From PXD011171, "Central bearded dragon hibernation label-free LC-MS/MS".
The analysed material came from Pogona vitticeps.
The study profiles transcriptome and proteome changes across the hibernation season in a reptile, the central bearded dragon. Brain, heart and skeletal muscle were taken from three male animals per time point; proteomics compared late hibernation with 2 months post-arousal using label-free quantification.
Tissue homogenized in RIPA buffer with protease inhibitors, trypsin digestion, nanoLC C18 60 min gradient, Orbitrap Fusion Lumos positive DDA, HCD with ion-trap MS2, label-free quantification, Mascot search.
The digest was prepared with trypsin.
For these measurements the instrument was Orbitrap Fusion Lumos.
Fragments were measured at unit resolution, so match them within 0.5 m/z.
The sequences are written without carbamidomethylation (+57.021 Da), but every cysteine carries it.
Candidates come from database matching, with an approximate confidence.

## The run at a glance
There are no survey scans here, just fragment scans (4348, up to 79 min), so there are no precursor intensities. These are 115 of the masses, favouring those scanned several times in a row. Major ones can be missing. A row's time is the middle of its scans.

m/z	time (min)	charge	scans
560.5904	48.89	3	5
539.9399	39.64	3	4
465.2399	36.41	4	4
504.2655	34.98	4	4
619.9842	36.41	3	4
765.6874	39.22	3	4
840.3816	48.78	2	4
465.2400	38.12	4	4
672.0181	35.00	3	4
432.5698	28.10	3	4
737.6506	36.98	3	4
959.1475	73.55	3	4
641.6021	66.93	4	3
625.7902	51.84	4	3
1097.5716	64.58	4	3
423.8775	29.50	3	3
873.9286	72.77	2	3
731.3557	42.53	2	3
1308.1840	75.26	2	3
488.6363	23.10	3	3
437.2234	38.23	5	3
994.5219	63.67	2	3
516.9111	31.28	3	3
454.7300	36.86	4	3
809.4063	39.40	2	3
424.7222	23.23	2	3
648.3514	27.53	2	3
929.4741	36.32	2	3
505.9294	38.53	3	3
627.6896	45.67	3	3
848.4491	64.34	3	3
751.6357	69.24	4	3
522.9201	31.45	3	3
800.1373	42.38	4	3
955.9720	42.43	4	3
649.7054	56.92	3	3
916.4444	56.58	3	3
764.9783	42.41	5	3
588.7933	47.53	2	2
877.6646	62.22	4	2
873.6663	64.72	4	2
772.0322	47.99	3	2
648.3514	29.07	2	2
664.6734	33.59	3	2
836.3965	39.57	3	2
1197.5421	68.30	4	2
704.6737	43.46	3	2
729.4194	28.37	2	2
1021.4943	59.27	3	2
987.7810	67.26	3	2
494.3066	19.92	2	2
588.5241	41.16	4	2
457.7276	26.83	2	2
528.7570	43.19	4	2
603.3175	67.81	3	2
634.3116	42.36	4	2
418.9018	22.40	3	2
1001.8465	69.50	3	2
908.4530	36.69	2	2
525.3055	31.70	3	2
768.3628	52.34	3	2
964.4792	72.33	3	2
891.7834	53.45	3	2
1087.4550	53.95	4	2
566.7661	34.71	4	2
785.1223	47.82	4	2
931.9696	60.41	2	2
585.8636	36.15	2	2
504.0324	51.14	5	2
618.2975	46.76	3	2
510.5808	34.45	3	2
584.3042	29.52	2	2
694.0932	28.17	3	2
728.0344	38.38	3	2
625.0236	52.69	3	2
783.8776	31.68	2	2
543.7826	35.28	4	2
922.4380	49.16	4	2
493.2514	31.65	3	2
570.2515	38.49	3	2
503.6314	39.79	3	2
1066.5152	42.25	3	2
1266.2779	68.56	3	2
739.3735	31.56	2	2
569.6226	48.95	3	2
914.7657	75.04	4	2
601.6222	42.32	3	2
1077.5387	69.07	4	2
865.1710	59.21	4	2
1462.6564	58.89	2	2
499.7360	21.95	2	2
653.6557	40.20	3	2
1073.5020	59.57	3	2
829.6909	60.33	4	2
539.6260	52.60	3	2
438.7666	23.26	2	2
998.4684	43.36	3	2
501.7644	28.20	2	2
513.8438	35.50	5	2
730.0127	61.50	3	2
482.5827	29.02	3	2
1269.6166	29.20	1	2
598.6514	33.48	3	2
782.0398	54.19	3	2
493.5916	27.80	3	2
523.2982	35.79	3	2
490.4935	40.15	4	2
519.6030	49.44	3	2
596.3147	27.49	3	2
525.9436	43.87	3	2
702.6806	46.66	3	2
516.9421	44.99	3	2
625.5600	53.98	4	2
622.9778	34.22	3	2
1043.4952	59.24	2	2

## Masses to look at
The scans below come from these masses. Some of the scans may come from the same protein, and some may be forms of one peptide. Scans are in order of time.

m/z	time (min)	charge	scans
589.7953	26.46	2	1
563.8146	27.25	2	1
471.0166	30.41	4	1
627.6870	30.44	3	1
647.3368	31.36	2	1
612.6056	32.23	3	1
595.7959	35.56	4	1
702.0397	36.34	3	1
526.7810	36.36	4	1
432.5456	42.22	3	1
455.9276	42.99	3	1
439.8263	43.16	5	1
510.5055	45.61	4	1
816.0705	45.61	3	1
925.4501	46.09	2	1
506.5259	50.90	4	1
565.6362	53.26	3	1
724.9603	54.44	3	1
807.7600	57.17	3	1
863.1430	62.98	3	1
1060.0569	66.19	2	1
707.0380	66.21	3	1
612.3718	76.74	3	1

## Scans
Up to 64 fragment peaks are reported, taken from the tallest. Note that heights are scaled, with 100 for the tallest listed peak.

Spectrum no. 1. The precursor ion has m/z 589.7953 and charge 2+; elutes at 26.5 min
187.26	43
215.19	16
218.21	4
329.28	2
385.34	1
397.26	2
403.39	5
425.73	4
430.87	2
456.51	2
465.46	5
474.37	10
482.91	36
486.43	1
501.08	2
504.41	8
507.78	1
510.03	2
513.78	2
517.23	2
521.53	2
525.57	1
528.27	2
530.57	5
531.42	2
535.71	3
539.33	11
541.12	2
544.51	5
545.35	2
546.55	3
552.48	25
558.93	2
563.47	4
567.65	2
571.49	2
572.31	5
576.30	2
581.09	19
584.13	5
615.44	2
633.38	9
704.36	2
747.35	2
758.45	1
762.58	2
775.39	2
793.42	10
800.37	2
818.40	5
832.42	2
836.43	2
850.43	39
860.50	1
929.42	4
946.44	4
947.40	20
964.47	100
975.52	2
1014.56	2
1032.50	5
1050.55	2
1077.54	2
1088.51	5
Top hit: TLNGCETGKAK (prob. 0.99)
Matched peaks: 218.21: y2; 403.39: y4; 504.41: y5; 633.38: y6; 793.42: y7; 850.43: y8; 425.73: y8²⁺; 964.47: y9; 482.91: y9²⁺; 539.33: y10²⁺; 215.19: b2; 1032.50: b10; 832.42: y8-H2O; 946.44: y9-H2O; 947.40: y9-NH3; 528.27: b5-H2O; 187.26: a2; 581.09: parent-H2O²⁺

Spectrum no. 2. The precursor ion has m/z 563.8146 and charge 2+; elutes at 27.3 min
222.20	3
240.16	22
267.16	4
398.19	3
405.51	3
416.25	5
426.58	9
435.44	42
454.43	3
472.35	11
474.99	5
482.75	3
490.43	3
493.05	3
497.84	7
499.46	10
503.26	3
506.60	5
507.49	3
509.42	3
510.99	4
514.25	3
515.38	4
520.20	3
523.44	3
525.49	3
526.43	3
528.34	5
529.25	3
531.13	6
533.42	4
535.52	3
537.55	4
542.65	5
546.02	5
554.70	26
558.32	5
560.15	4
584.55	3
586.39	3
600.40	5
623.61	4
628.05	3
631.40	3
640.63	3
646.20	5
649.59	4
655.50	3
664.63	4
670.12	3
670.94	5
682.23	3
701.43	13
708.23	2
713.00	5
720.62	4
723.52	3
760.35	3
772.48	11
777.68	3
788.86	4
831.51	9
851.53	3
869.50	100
Top hit: EKPATQPVTR (prob. 0.99)
Matched peaks: 472.35: y4; 600.40: y5; 701.43: y6; 772.48: y7; 869.50: y8; 435.44: y8²⁺; 499.46: y9²⁺; 240.16: b2-H2O; 426.58: b8²⁺ or y8-H2O²⁺; 554.70: parent-H2O²⁺

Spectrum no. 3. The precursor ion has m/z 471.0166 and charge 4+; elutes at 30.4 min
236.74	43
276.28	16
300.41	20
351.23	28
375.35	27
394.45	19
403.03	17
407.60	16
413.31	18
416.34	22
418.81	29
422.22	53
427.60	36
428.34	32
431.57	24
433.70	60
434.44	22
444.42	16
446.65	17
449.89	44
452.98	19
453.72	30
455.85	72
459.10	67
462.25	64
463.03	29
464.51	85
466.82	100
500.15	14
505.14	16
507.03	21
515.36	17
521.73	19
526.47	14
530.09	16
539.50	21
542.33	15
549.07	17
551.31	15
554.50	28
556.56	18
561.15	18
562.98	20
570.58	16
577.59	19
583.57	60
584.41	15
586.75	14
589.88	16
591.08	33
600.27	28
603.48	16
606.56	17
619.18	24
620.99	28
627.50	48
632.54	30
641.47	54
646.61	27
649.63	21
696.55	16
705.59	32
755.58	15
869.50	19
Top hit: GRHLYKEKPATQPVTR (prob. 0.99)
Matched peaks: 276.28: y2; 375.35: y3; 236.74: y4²⁺; 600.27: y5; 869.50: y8; 351.23: b3; 464.51: b4; 627.50: b5; 755.58: b6; 507.03: b8²⁺; 591.08: b10²⁺; 641.47: b11²⁺; 428.34: b11³⁺; 705.59: b12²⁺; 466.82: parent-H2O⁴⁺

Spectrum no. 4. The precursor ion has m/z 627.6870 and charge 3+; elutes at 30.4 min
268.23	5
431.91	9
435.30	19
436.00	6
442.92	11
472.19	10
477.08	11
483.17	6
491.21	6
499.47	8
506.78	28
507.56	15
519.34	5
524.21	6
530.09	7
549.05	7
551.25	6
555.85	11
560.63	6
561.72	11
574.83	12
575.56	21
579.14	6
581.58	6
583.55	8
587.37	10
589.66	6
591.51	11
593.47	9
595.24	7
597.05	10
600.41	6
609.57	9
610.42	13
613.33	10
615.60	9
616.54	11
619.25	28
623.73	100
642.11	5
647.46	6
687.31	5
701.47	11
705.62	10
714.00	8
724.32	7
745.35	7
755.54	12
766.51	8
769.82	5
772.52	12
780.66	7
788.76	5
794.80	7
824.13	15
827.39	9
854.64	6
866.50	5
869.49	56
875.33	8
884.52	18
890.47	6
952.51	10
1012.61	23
The same neutral mass as scan 3, in a different charge state and at about the same time. The peaks in common include scan 3's b6, b8²⁺, b12²⁺, y5 and y8.
Top hit: GRHLYKEKPATQPVTR (prob. 0.90)
Matched peaks: 472.19: y4; 600.41: y5; 701.47: y6; 772.52: y7; 869.49: y8; 435.30: y8²⁺; 499.47: y9²⁺; 755.54: b6; 884.52: b7; 442.92: b7²⁺; 1012.61: b8; 506.78: b8²⁺; 705.62: b12²⁺; 866.50: b7-H2O

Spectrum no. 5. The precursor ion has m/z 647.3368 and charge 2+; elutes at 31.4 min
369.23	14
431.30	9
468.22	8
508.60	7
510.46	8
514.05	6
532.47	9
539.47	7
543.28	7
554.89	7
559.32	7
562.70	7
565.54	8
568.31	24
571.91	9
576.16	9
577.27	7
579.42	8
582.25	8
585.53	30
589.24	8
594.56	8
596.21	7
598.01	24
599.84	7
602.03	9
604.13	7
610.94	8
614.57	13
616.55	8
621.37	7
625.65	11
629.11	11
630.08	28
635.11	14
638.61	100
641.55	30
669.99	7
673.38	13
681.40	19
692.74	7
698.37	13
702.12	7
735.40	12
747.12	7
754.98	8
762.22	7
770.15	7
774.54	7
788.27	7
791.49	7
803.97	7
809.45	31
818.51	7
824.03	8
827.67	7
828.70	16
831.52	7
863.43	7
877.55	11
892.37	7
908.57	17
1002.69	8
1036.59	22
Top hit: QEQVQLHQQR (prob. 0.99)
Matched peaks: 431.30: y3; 568.31: y4; 681.40: y5; 809.45: y6; 908.57: y7; 1036.59: y8; 863.43: b7; 791.49: y6-H2O; 369.23: b3-NH3; 468.22: b4-NH3; 596.21: b5-NH3; 698.37: a6; 638.61: parent-H2O²⁺

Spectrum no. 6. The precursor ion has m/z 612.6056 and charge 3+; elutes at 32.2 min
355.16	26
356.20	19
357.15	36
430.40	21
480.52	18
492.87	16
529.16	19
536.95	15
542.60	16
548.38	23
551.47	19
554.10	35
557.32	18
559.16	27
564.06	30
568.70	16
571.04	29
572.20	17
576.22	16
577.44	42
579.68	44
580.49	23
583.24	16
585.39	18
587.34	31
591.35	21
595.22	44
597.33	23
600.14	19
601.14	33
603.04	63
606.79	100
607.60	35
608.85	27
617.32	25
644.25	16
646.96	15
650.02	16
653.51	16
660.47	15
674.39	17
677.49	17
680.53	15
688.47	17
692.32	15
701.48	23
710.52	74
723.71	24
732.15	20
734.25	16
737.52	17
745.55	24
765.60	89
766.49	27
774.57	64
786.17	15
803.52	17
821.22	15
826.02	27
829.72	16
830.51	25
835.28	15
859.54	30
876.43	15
Top hit: CQQCEEQQKEEAIR (prob. 0.98)
Matched peaks: 617.32: y5; 745.55: y6; 710.52: y11²⁺; 774.57: y12²⁺; 577.44: b4; 835.28: b6; 606.79: parent-H2O³⁺

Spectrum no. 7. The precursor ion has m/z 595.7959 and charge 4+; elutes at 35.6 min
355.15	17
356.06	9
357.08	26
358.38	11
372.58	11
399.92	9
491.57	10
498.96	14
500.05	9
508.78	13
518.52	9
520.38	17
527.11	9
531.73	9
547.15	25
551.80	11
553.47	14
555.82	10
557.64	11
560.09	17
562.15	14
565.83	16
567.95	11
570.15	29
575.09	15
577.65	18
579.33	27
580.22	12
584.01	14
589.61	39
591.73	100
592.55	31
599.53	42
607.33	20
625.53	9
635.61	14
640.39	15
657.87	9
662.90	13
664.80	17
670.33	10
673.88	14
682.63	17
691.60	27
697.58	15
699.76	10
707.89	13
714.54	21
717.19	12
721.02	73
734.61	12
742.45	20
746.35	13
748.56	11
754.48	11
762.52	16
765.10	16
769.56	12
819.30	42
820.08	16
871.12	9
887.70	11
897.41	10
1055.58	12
Top hit: SGSGTHLGSLSAKPDSSGGGSLHQR (prob. 0.99)
Matched peaks: 553.47: y4; 754.48: y7; 599.53: y12²⁺; 897.41: b10; 1055.58: b12; 640.39: y5 or b7; 871.12: y18²⁺ or b20²⁺

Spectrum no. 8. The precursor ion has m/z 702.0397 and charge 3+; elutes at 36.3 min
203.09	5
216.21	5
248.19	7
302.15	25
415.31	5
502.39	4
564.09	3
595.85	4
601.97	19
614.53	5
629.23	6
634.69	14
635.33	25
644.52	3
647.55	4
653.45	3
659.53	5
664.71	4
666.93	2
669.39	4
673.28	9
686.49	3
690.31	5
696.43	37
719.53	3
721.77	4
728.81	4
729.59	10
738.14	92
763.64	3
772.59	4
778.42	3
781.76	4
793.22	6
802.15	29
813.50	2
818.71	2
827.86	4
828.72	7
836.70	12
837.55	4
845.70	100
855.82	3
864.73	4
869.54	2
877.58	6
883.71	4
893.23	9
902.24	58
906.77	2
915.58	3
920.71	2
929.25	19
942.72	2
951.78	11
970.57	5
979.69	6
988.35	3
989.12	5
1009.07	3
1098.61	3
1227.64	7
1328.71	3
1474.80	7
Top hit: SDVLSKPSQERPFKQETK (prob. 0.99)
Matched peaks: 248.19: y2; 877.58: y7; 1474.80: y12; 738.14: y12²⁺; 802.15: y13²⁺; 845.70: y14²⁺; 902.24: y15²⁺; 601.97: y15³⁺; 951.78: y16²⁺; 634.69: y16³⁺; 1009.07: y17²⁺; 673.28: y17³⁺; 203.09: b2; 302.15: b3; 415.31: b4; 502.39: b5; 1227.64: b11; 614.53: b11²⁺; 864.73: b15²⁺; 929.25: b16²⁺; 979.69: b17²⁺; 729.59: y12-NH3²⁺; 836.70: y14-H2O²⁺; 893.23: y15-H2O²⁺; 696.43: parent-H2O³⁺

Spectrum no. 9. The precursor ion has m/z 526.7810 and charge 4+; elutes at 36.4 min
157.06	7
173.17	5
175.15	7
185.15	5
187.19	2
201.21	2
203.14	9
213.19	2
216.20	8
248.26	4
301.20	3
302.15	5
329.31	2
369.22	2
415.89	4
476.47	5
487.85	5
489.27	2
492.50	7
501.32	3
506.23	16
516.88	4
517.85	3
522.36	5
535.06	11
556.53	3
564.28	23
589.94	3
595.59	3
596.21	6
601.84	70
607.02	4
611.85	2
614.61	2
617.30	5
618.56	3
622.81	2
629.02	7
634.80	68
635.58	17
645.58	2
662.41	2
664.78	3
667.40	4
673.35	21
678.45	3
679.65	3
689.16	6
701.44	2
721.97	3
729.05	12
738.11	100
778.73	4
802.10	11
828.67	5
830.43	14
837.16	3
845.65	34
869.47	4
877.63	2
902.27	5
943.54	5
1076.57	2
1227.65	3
Same neutral mass as scan 8, in a different charge state and at about the same time. The peaks in common include scan 8's y7, y12²⁺, y13²⁺, y14²⁺, y15²⁺, y15³⁺, y16³⁺ and y17³⁺.
Top hit: SDVLSKPSQERPFKQETK (prob. 0.99)
Matched peaks: 248.26: y2; 877.63: y7; 738.11: y12²⁺; 802.10: y13²⁺; 535.06: y13³⁺; 845.65: y14²⁺; 564.28: y14³⁺; 902.27: y15²⁺; 601.84: y15³⁺; 634.80: y16³⁺; 673.35: y17³⁺; 203.14: b2; 302.15: b3; 1227.65: b11; 729.05: y12-H2O²⁺; 185.15: b2-H2O; 175.15: a2

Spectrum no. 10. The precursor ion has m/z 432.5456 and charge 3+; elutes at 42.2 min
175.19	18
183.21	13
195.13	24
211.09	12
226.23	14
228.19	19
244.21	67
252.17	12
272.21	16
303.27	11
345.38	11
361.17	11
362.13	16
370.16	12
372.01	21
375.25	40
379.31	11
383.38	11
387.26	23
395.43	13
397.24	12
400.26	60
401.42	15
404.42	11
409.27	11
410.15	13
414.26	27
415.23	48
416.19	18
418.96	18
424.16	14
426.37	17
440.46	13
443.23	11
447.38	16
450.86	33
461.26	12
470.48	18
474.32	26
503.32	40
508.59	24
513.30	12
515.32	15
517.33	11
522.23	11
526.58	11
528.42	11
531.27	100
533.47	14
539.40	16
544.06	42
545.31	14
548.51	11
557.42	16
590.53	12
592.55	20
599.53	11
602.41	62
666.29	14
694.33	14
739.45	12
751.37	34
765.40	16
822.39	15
Top hit: NREMYGAVMPK (prob. 0.98)
Matched peaks: 244.21: y2; 375.25: y3; 474.32: y4; 545.31: y5; 602.41: y6; 765.40: y7; 383.38: y7²⁺; 400.26: b3; 531.27: b4; 694.33: b5; 751.37: b6; 822.39: b7; 461.26: b8²⁺; 226.23: y2-H2O; 503.32: a4; 513.30: y9²⁺ or b4-H2O; 401.42: b3+i

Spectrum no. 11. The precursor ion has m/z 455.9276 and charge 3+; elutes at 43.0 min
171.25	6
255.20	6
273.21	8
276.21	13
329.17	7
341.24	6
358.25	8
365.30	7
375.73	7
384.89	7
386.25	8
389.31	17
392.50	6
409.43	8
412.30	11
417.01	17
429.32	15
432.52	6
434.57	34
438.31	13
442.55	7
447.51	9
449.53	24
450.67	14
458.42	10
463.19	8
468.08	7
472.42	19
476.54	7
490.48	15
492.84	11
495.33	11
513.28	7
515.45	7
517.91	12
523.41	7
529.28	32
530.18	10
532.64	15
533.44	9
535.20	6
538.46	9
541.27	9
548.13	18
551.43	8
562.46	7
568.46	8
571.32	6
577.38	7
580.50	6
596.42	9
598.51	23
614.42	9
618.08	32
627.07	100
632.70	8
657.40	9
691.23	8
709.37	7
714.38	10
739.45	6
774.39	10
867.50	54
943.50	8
Top hit: no confident match

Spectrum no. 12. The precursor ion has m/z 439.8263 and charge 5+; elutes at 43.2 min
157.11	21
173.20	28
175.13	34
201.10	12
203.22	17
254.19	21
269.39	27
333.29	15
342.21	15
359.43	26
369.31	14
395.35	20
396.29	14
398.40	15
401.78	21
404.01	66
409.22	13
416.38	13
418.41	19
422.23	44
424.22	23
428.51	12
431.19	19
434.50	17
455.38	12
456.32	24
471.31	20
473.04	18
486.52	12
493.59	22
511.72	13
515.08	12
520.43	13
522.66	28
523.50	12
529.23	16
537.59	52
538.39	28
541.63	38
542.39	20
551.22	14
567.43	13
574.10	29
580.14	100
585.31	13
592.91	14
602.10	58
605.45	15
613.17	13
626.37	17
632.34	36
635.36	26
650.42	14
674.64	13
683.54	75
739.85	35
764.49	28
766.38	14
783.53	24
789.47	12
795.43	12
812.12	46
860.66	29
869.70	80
Top hit: TTVGVDGSLYKMHPQYSRR (prob. 0.99)
Matched peaks: 175.13: y1; 418.41: y3; 404.01: y6²⁺; 602.10: y9²⁺; 683.54: y10²⁺; 739.85: y11²⁺; 783.53: y12²⁺; 812.12: y13²⁺; 541.63: y13³⁺; 869.70: y14²⁺; 580.14: y14³⁺; 632.34: y16³⁺; 203.22: b2

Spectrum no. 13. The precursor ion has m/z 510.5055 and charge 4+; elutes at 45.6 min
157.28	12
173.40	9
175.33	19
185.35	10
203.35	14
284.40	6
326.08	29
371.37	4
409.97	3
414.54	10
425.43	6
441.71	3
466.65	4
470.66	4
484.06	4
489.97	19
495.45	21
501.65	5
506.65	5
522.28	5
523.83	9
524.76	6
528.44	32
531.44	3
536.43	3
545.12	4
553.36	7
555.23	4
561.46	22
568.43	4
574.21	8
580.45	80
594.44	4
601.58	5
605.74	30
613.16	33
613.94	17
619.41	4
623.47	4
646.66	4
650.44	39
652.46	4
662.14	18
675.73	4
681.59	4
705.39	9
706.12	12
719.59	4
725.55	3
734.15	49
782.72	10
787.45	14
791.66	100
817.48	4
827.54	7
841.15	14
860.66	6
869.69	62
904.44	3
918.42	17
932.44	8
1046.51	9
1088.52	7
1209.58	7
Against scan 12, this peptide measures about 156.10 Da lighter. Recurring here: scan 12's b2 and y1. Moved by the same mass, divided by the ion's charge: scan 12's y6²⁺ to 326.08 (y5²⁺ here), y9²⁺ to 523.83 (y8²⁺ here), y10²⁺ to 605.74 (y9²⁺ here), y11²⁺ to 662.14 (y10²⁺ here), y12²⁺ to 705.39 (y11²⁺ here).
Top hit: TTVGVDGSLYKMHPQYSR (prob. 0.99)
Matched peaks: 175.33: y1; 425.43: y3; 553.36: y4; 650.44: y5; 326.08: y5²⁺; 787.45: y6; 918.42: y7; 1046.51: y8; 523.83: y8²⁺; 1209.58: y9; 605.74: y9²⁺; 662.14: y10²⁺; 705.39: y11²⁺; 734.15: y12²⁺; 489.97: y12³⁺; 791.66: y13²⁺; 841.15: y14²⁺; 869.69: y15²⁺; 580.45: y15³⁺; 613.16: y16³⁺; 203.35: b2; 561.46: b11²⁺; 157.28: y1-H2O; 782.72: y13-H2O²⁺

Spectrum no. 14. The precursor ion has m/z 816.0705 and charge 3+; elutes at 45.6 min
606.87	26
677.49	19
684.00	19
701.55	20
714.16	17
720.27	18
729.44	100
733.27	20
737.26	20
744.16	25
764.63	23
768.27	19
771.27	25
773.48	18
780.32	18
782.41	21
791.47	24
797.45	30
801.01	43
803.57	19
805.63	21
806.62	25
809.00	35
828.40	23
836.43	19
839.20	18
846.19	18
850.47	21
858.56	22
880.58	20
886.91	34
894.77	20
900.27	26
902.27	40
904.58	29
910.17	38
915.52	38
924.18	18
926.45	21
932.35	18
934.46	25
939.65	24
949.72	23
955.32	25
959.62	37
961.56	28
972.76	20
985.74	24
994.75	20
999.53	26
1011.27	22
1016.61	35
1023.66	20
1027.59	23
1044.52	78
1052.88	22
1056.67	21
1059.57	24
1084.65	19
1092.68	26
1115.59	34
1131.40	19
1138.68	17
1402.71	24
Top hit: SQQPRFSNVPSSSESVPAGELSR (prob. 0.90)
Matched peaks: 729.44: y7; 828.40: y8; 915.52: y9; 801.01: b15-H2O²⁺; 934.46: b18-H2O²⁺; 1044.52: y10 or b9; 1402.71: y14 or b13

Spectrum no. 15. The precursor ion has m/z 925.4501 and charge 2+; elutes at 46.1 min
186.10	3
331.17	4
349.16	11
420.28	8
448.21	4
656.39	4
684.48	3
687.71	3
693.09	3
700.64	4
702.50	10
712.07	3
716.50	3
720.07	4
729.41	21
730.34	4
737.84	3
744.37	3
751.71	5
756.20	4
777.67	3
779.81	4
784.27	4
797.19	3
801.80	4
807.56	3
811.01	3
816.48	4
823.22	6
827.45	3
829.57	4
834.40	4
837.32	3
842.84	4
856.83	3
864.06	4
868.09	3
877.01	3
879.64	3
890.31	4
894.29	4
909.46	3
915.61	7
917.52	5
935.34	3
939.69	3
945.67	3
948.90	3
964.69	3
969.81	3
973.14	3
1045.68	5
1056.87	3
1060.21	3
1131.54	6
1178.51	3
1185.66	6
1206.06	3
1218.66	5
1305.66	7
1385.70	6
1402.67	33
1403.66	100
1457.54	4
Top hit: FSNVPSSSESVPAGELSR (prob. 0.90)
Matched peaks: 729.41: y7; 915.61: y9; 1131.54: y11; 1305.66: y13; 1402.67: y14; 349.16: b3; 448.21: b4; 935.34: b9; 1385.70: y14-NH3; 331.17: b3-H2O; 917.52: b9-H2O; 420.28: a4; 730.34: y7+i

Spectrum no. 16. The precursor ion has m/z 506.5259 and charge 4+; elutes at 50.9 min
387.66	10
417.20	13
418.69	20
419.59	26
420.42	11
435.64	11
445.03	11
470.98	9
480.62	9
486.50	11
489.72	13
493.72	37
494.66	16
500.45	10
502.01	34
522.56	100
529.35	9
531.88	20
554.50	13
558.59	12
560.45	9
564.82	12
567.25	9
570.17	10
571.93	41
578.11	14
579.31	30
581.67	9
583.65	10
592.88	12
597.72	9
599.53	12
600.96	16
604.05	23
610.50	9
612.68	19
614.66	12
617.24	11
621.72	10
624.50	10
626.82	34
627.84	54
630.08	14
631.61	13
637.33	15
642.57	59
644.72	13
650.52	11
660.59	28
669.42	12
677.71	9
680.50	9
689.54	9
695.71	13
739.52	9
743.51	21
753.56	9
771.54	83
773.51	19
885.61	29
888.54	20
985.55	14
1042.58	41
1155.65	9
Top hit: TARIEAEPLGPDLEDLKR (prob. 0.99)
Matched peaks: 773.51: y6; 888.54: y7; 985.55: y8; 1042.58: y9; 1155.65: y10; 626.82: y11²⁺; 771.54: b7; 502.01: parent-H2O⁴⁺

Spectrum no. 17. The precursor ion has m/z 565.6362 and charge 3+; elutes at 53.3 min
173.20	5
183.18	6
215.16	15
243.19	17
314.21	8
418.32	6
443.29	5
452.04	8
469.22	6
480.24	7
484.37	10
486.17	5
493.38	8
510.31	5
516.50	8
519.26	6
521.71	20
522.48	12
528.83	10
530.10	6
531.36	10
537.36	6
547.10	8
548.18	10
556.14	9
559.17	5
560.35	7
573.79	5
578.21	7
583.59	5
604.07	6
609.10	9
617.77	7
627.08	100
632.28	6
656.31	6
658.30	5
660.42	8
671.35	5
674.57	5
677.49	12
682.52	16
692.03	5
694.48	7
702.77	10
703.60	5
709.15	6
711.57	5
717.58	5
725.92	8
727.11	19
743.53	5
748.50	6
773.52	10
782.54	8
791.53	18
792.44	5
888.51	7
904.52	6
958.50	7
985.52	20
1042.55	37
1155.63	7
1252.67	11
Against scan 16, this peptide measures about 328.19 Da lighter. The peaks in common include that scan's y6, y7, y8, y9, y10 and y11²⁺. Moved by the same mass: scan 16's b7 to 443.29 (b4 here).
Top hit: IEAEPLGPDLEDLKR (prob. 0.99)
Matched peaks: 531.36: y4; 660.42: y5; 773.52: y6; 888.51: y7; 985.52: y8; 493.38: y8²⁺; 1042.55: y9; 521.71: y9²⁺; 1155.63: y10; 1252.67: y11; 627.08: y11²⁺; 727.11: y13²⁺; 791.53: y14²⁺; 243.19: b2; 314.21: b3; 443.29: b4; 484.37: y8-H2O²⁺; 682.52: y12-H2O²⁺; 904.52: b9-H2O; 573.79: b11-H2O²⁺; 215.16: a2

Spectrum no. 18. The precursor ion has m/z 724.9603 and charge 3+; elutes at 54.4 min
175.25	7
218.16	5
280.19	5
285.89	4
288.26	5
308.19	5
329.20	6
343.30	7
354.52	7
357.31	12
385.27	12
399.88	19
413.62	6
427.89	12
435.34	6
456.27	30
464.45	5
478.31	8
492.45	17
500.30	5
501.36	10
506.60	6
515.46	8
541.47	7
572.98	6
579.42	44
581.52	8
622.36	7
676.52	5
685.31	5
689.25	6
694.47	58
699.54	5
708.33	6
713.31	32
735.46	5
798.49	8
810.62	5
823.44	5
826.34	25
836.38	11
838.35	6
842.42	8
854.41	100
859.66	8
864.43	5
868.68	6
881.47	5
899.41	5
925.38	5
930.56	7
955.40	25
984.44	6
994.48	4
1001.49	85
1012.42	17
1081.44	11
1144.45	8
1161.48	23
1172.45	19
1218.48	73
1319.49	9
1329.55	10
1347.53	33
Top hit: unassigned

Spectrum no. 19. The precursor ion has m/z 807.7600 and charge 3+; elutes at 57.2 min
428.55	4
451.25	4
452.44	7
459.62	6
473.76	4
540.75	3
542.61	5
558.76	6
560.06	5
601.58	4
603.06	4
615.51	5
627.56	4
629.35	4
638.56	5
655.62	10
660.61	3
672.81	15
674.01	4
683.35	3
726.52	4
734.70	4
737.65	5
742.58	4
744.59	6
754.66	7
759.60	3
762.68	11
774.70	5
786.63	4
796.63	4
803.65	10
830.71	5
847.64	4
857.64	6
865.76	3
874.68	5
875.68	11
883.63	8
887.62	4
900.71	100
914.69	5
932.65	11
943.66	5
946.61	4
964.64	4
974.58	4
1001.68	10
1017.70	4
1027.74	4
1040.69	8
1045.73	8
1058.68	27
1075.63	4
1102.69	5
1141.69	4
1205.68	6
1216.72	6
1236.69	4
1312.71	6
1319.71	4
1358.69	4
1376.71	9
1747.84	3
Top hit: ASKTAVGFIGLGNM[Oxidation]GTPMAQNLVK (prob. 0.99)
Matched peaks: 601.58: y5; 672.81: y6; 803.65: y7; 900.71: y8; 1001.68: y9; 1058.68: y10; 1205.68: y11; 1319.71: y12; 660.61: y12²⁺; 1376.71: y13; 830.71: y16²⁺; 615.51: b7; 762.68: b8; 1045.73: b11; 1102.69: b12; 1216.72: b13; 655.62: y6-NH3; 786.63: y7-NH3; 883.63: y8-NH3; 1040.69: y10-H2O; 744.59: b8-H2O; 857.64: b9-H2O; 914.69: b10-H2O; 1027.74: b11-H2O; 875.68: b9 or b18²⁺; 932.65: b10 or y18²⁺

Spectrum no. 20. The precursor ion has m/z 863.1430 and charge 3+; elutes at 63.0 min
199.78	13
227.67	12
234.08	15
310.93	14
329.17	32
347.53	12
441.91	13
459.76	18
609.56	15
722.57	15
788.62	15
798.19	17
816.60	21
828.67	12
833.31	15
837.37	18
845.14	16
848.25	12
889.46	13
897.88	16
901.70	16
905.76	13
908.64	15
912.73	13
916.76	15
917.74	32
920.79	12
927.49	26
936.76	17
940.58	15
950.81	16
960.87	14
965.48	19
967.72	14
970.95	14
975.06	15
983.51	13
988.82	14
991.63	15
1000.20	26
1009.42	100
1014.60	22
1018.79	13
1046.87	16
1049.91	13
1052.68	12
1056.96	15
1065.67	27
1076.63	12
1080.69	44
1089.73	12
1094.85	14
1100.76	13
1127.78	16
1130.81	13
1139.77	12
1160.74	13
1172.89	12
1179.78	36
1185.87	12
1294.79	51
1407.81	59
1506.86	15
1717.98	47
Top hit: IITMLPSNPNVIDVYTGSNGILKK (prob. 0.99)
Matched peaks: 816.60: y8; 917.74: y9; 1080.69: y10; 1179.78: y11; 1294.79: y12; 1407.81: y13; 1506.86: y14; 1717.98: y16; 916.76: y17²⁺; 1130.81: y21²⁺; 967.72: b9; 1100.76: b21²⁺

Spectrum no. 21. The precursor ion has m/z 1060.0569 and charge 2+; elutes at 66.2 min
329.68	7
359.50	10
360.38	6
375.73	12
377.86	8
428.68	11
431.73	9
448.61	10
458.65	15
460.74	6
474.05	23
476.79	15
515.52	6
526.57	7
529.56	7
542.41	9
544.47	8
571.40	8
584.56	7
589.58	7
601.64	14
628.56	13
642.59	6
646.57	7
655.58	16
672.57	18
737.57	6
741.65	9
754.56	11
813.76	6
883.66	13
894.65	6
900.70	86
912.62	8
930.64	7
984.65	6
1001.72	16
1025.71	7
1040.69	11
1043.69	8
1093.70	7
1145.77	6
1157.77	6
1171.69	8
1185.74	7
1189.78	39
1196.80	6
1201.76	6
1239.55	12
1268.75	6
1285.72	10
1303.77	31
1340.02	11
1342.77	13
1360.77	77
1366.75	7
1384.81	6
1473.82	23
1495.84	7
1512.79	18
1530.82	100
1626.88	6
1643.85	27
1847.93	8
Against scan 19, this peptide measures about 302.16 Da lighter. Recurring here: scan 19's y5, y6, y8 and y9.
Top hit: TAVGFIGLGNMGTPMAQNLVK (prob. 0.99)
Matched peaks: 359.50: y3; 601.64: y5; 672.57: y6; 900.70: y8; 1001.72: y9; 1189.78: y11; 1303.77: y12; 1360.77: y13; 1473.82: y14; 737.57: y14²⁺; 1530.82: y15; 1643.85: y16; 1847.93: y18; 589.58: b6; 646.57: b7; 930.64: b10; 584.56: y5-NH3; 655.58: y6-NH3; 883.66: y8-NH3; 984.65: y9-NH3; 1040.69: y10-H2O; 1171.69: y11-H2O; 1285.72: y12-H2O; 1342.77: y13-H2O; 1512.79: y15-H2O; 1626.88: y16-NH3; 813.76: y16-H2O²⁺; 571.40: b6-H2O; 628.56: b7-H2O; 741.65: b8-H2O; 912.62: b10-H2O; 1043.69: b11-H2O; 1201.76: b13-H2O

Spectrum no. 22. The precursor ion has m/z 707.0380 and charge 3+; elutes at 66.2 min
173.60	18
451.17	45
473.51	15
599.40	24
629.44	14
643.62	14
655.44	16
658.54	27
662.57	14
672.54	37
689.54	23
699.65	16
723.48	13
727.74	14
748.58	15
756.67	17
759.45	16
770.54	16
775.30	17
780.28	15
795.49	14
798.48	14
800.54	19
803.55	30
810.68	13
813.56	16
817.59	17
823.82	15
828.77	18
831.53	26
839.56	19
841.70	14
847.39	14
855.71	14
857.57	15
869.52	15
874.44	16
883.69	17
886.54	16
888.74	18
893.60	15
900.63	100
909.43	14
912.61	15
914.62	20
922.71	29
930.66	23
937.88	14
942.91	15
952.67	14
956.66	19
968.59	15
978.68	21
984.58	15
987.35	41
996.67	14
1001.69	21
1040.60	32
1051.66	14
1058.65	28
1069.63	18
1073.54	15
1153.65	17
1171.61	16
Same neutral mass as scan 21, in a different charge state and at about the same time. Recurring here: scan 21's b10, y6, y8 and y9.
Top hit: TAVGFIGLGNMGTPMAQNLVK (prob. 0.90)
Matched peaks: 473.51: y4; 672.54: y6; 803.55: y7; 900.63: y8; 451.17: y8²⁺; 1001.69: y9; 1058.65: y10; 759.45: b8; 930.66: b10; 937.88: b19²⁺; 987.35: b20²⁺; 655.44: y6-NH3; 912.61: b10-H2O

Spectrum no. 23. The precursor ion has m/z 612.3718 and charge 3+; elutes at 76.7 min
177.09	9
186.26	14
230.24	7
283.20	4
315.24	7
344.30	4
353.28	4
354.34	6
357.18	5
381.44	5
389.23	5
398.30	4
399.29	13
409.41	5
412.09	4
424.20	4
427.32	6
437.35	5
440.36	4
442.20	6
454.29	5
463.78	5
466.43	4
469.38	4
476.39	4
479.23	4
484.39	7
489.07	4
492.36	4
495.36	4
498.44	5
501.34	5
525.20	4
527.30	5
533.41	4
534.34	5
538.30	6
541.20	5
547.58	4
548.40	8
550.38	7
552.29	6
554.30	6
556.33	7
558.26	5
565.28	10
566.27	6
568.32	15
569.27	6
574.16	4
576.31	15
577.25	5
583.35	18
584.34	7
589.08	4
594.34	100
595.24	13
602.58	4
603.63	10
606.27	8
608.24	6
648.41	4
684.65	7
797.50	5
Top hit: no reliable match

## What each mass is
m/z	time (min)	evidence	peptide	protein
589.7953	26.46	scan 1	TLNGCETGKAK	MACROD1
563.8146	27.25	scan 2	EKPATQPVTR	DMD
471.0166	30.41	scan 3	GRHLYKEKPATQPVTR	DMD
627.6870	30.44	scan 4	GRHLYKEKPATQPVTR	DMD
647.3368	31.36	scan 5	QEQVQLHQQR	DMD
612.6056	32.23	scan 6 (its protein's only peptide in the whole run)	CQQCEEQQKEEAIR	SLMAP (rests on one peptide)
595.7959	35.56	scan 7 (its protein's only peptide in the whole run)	SGSGTHLGSLSAKPDSSGGGSLHQR	AGAP3 (rests on one peptide)
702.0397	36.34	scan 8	SDVLSKPSQERPFKQETK	OCIAD1
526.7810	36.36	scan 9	SDVLSKPSQERPFKQETK	OCIAD1
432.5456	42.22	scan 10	NREMYGAVMPK	OCIAD1
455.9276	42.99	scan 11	no label	-
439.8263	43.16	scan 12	TTVGVDGSLYKMHPQYSRR	hexokinase (A0A6J0UWE8)
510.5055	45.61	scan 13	TTVGVDGSLYKMHPQYSR	hexokinase (A0A6J0UWE8)
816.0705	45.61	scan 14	SQQPRFSNVPSSSESVPAGELSR	OCIAD1
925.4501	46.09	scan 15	FSNVPSSSESVPAGELSR	OCIAD1
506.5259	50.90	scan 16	TARIEAEPLGPDLEDLKR	DMD
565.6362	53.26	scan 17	IEAEPLGPDLEDLKR	DMD
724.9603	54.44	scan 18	no label	-
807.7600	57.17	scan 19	ASKTAVGFIGLGNM[Oxidation]GTPMAQNLVK	HIBADH
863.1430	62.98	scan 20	IITMLPSNPNVIDVYTGSNGILKK	HIBADH
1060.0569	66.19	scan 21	TAVGFIGLGNMGTPMAQNLVK	HIBADH
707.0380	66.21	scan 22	TAVGFIGLGNMGTPMAQNLVK	HIBADH
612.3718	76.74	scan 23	no label	-

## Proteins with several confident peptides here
- Scans 2, 3, 4, 5, 16 and 17: 5 peptides of Dystrophin (DMD, A0A6J0TE40). These scans cover residues 285-294, 495-512 and 2404-2419 of its 3724 residues.
- Scans 8, 9, 10, 14 and 15: 4 peptides of OCIA domain-containing protein 1 (OCIAD1, A0ABM5GI98). These scans cover residues 115-137 and 201-229 of its 239 residues.
- Scans 12 and 13: 2 peptides of hexokinase (LOC110086784, A0A6J0UWE8). These scans cover residues 408-426 of its 918 residues.
- Scans 19, 20, 21 and 22: 3 peptides of 3-hydroxyisobutyrate dehydrogenase (HIBADH, A0A6J0SIQ6). These scans cover residues 34-57 and 96-119 of its 333 residues.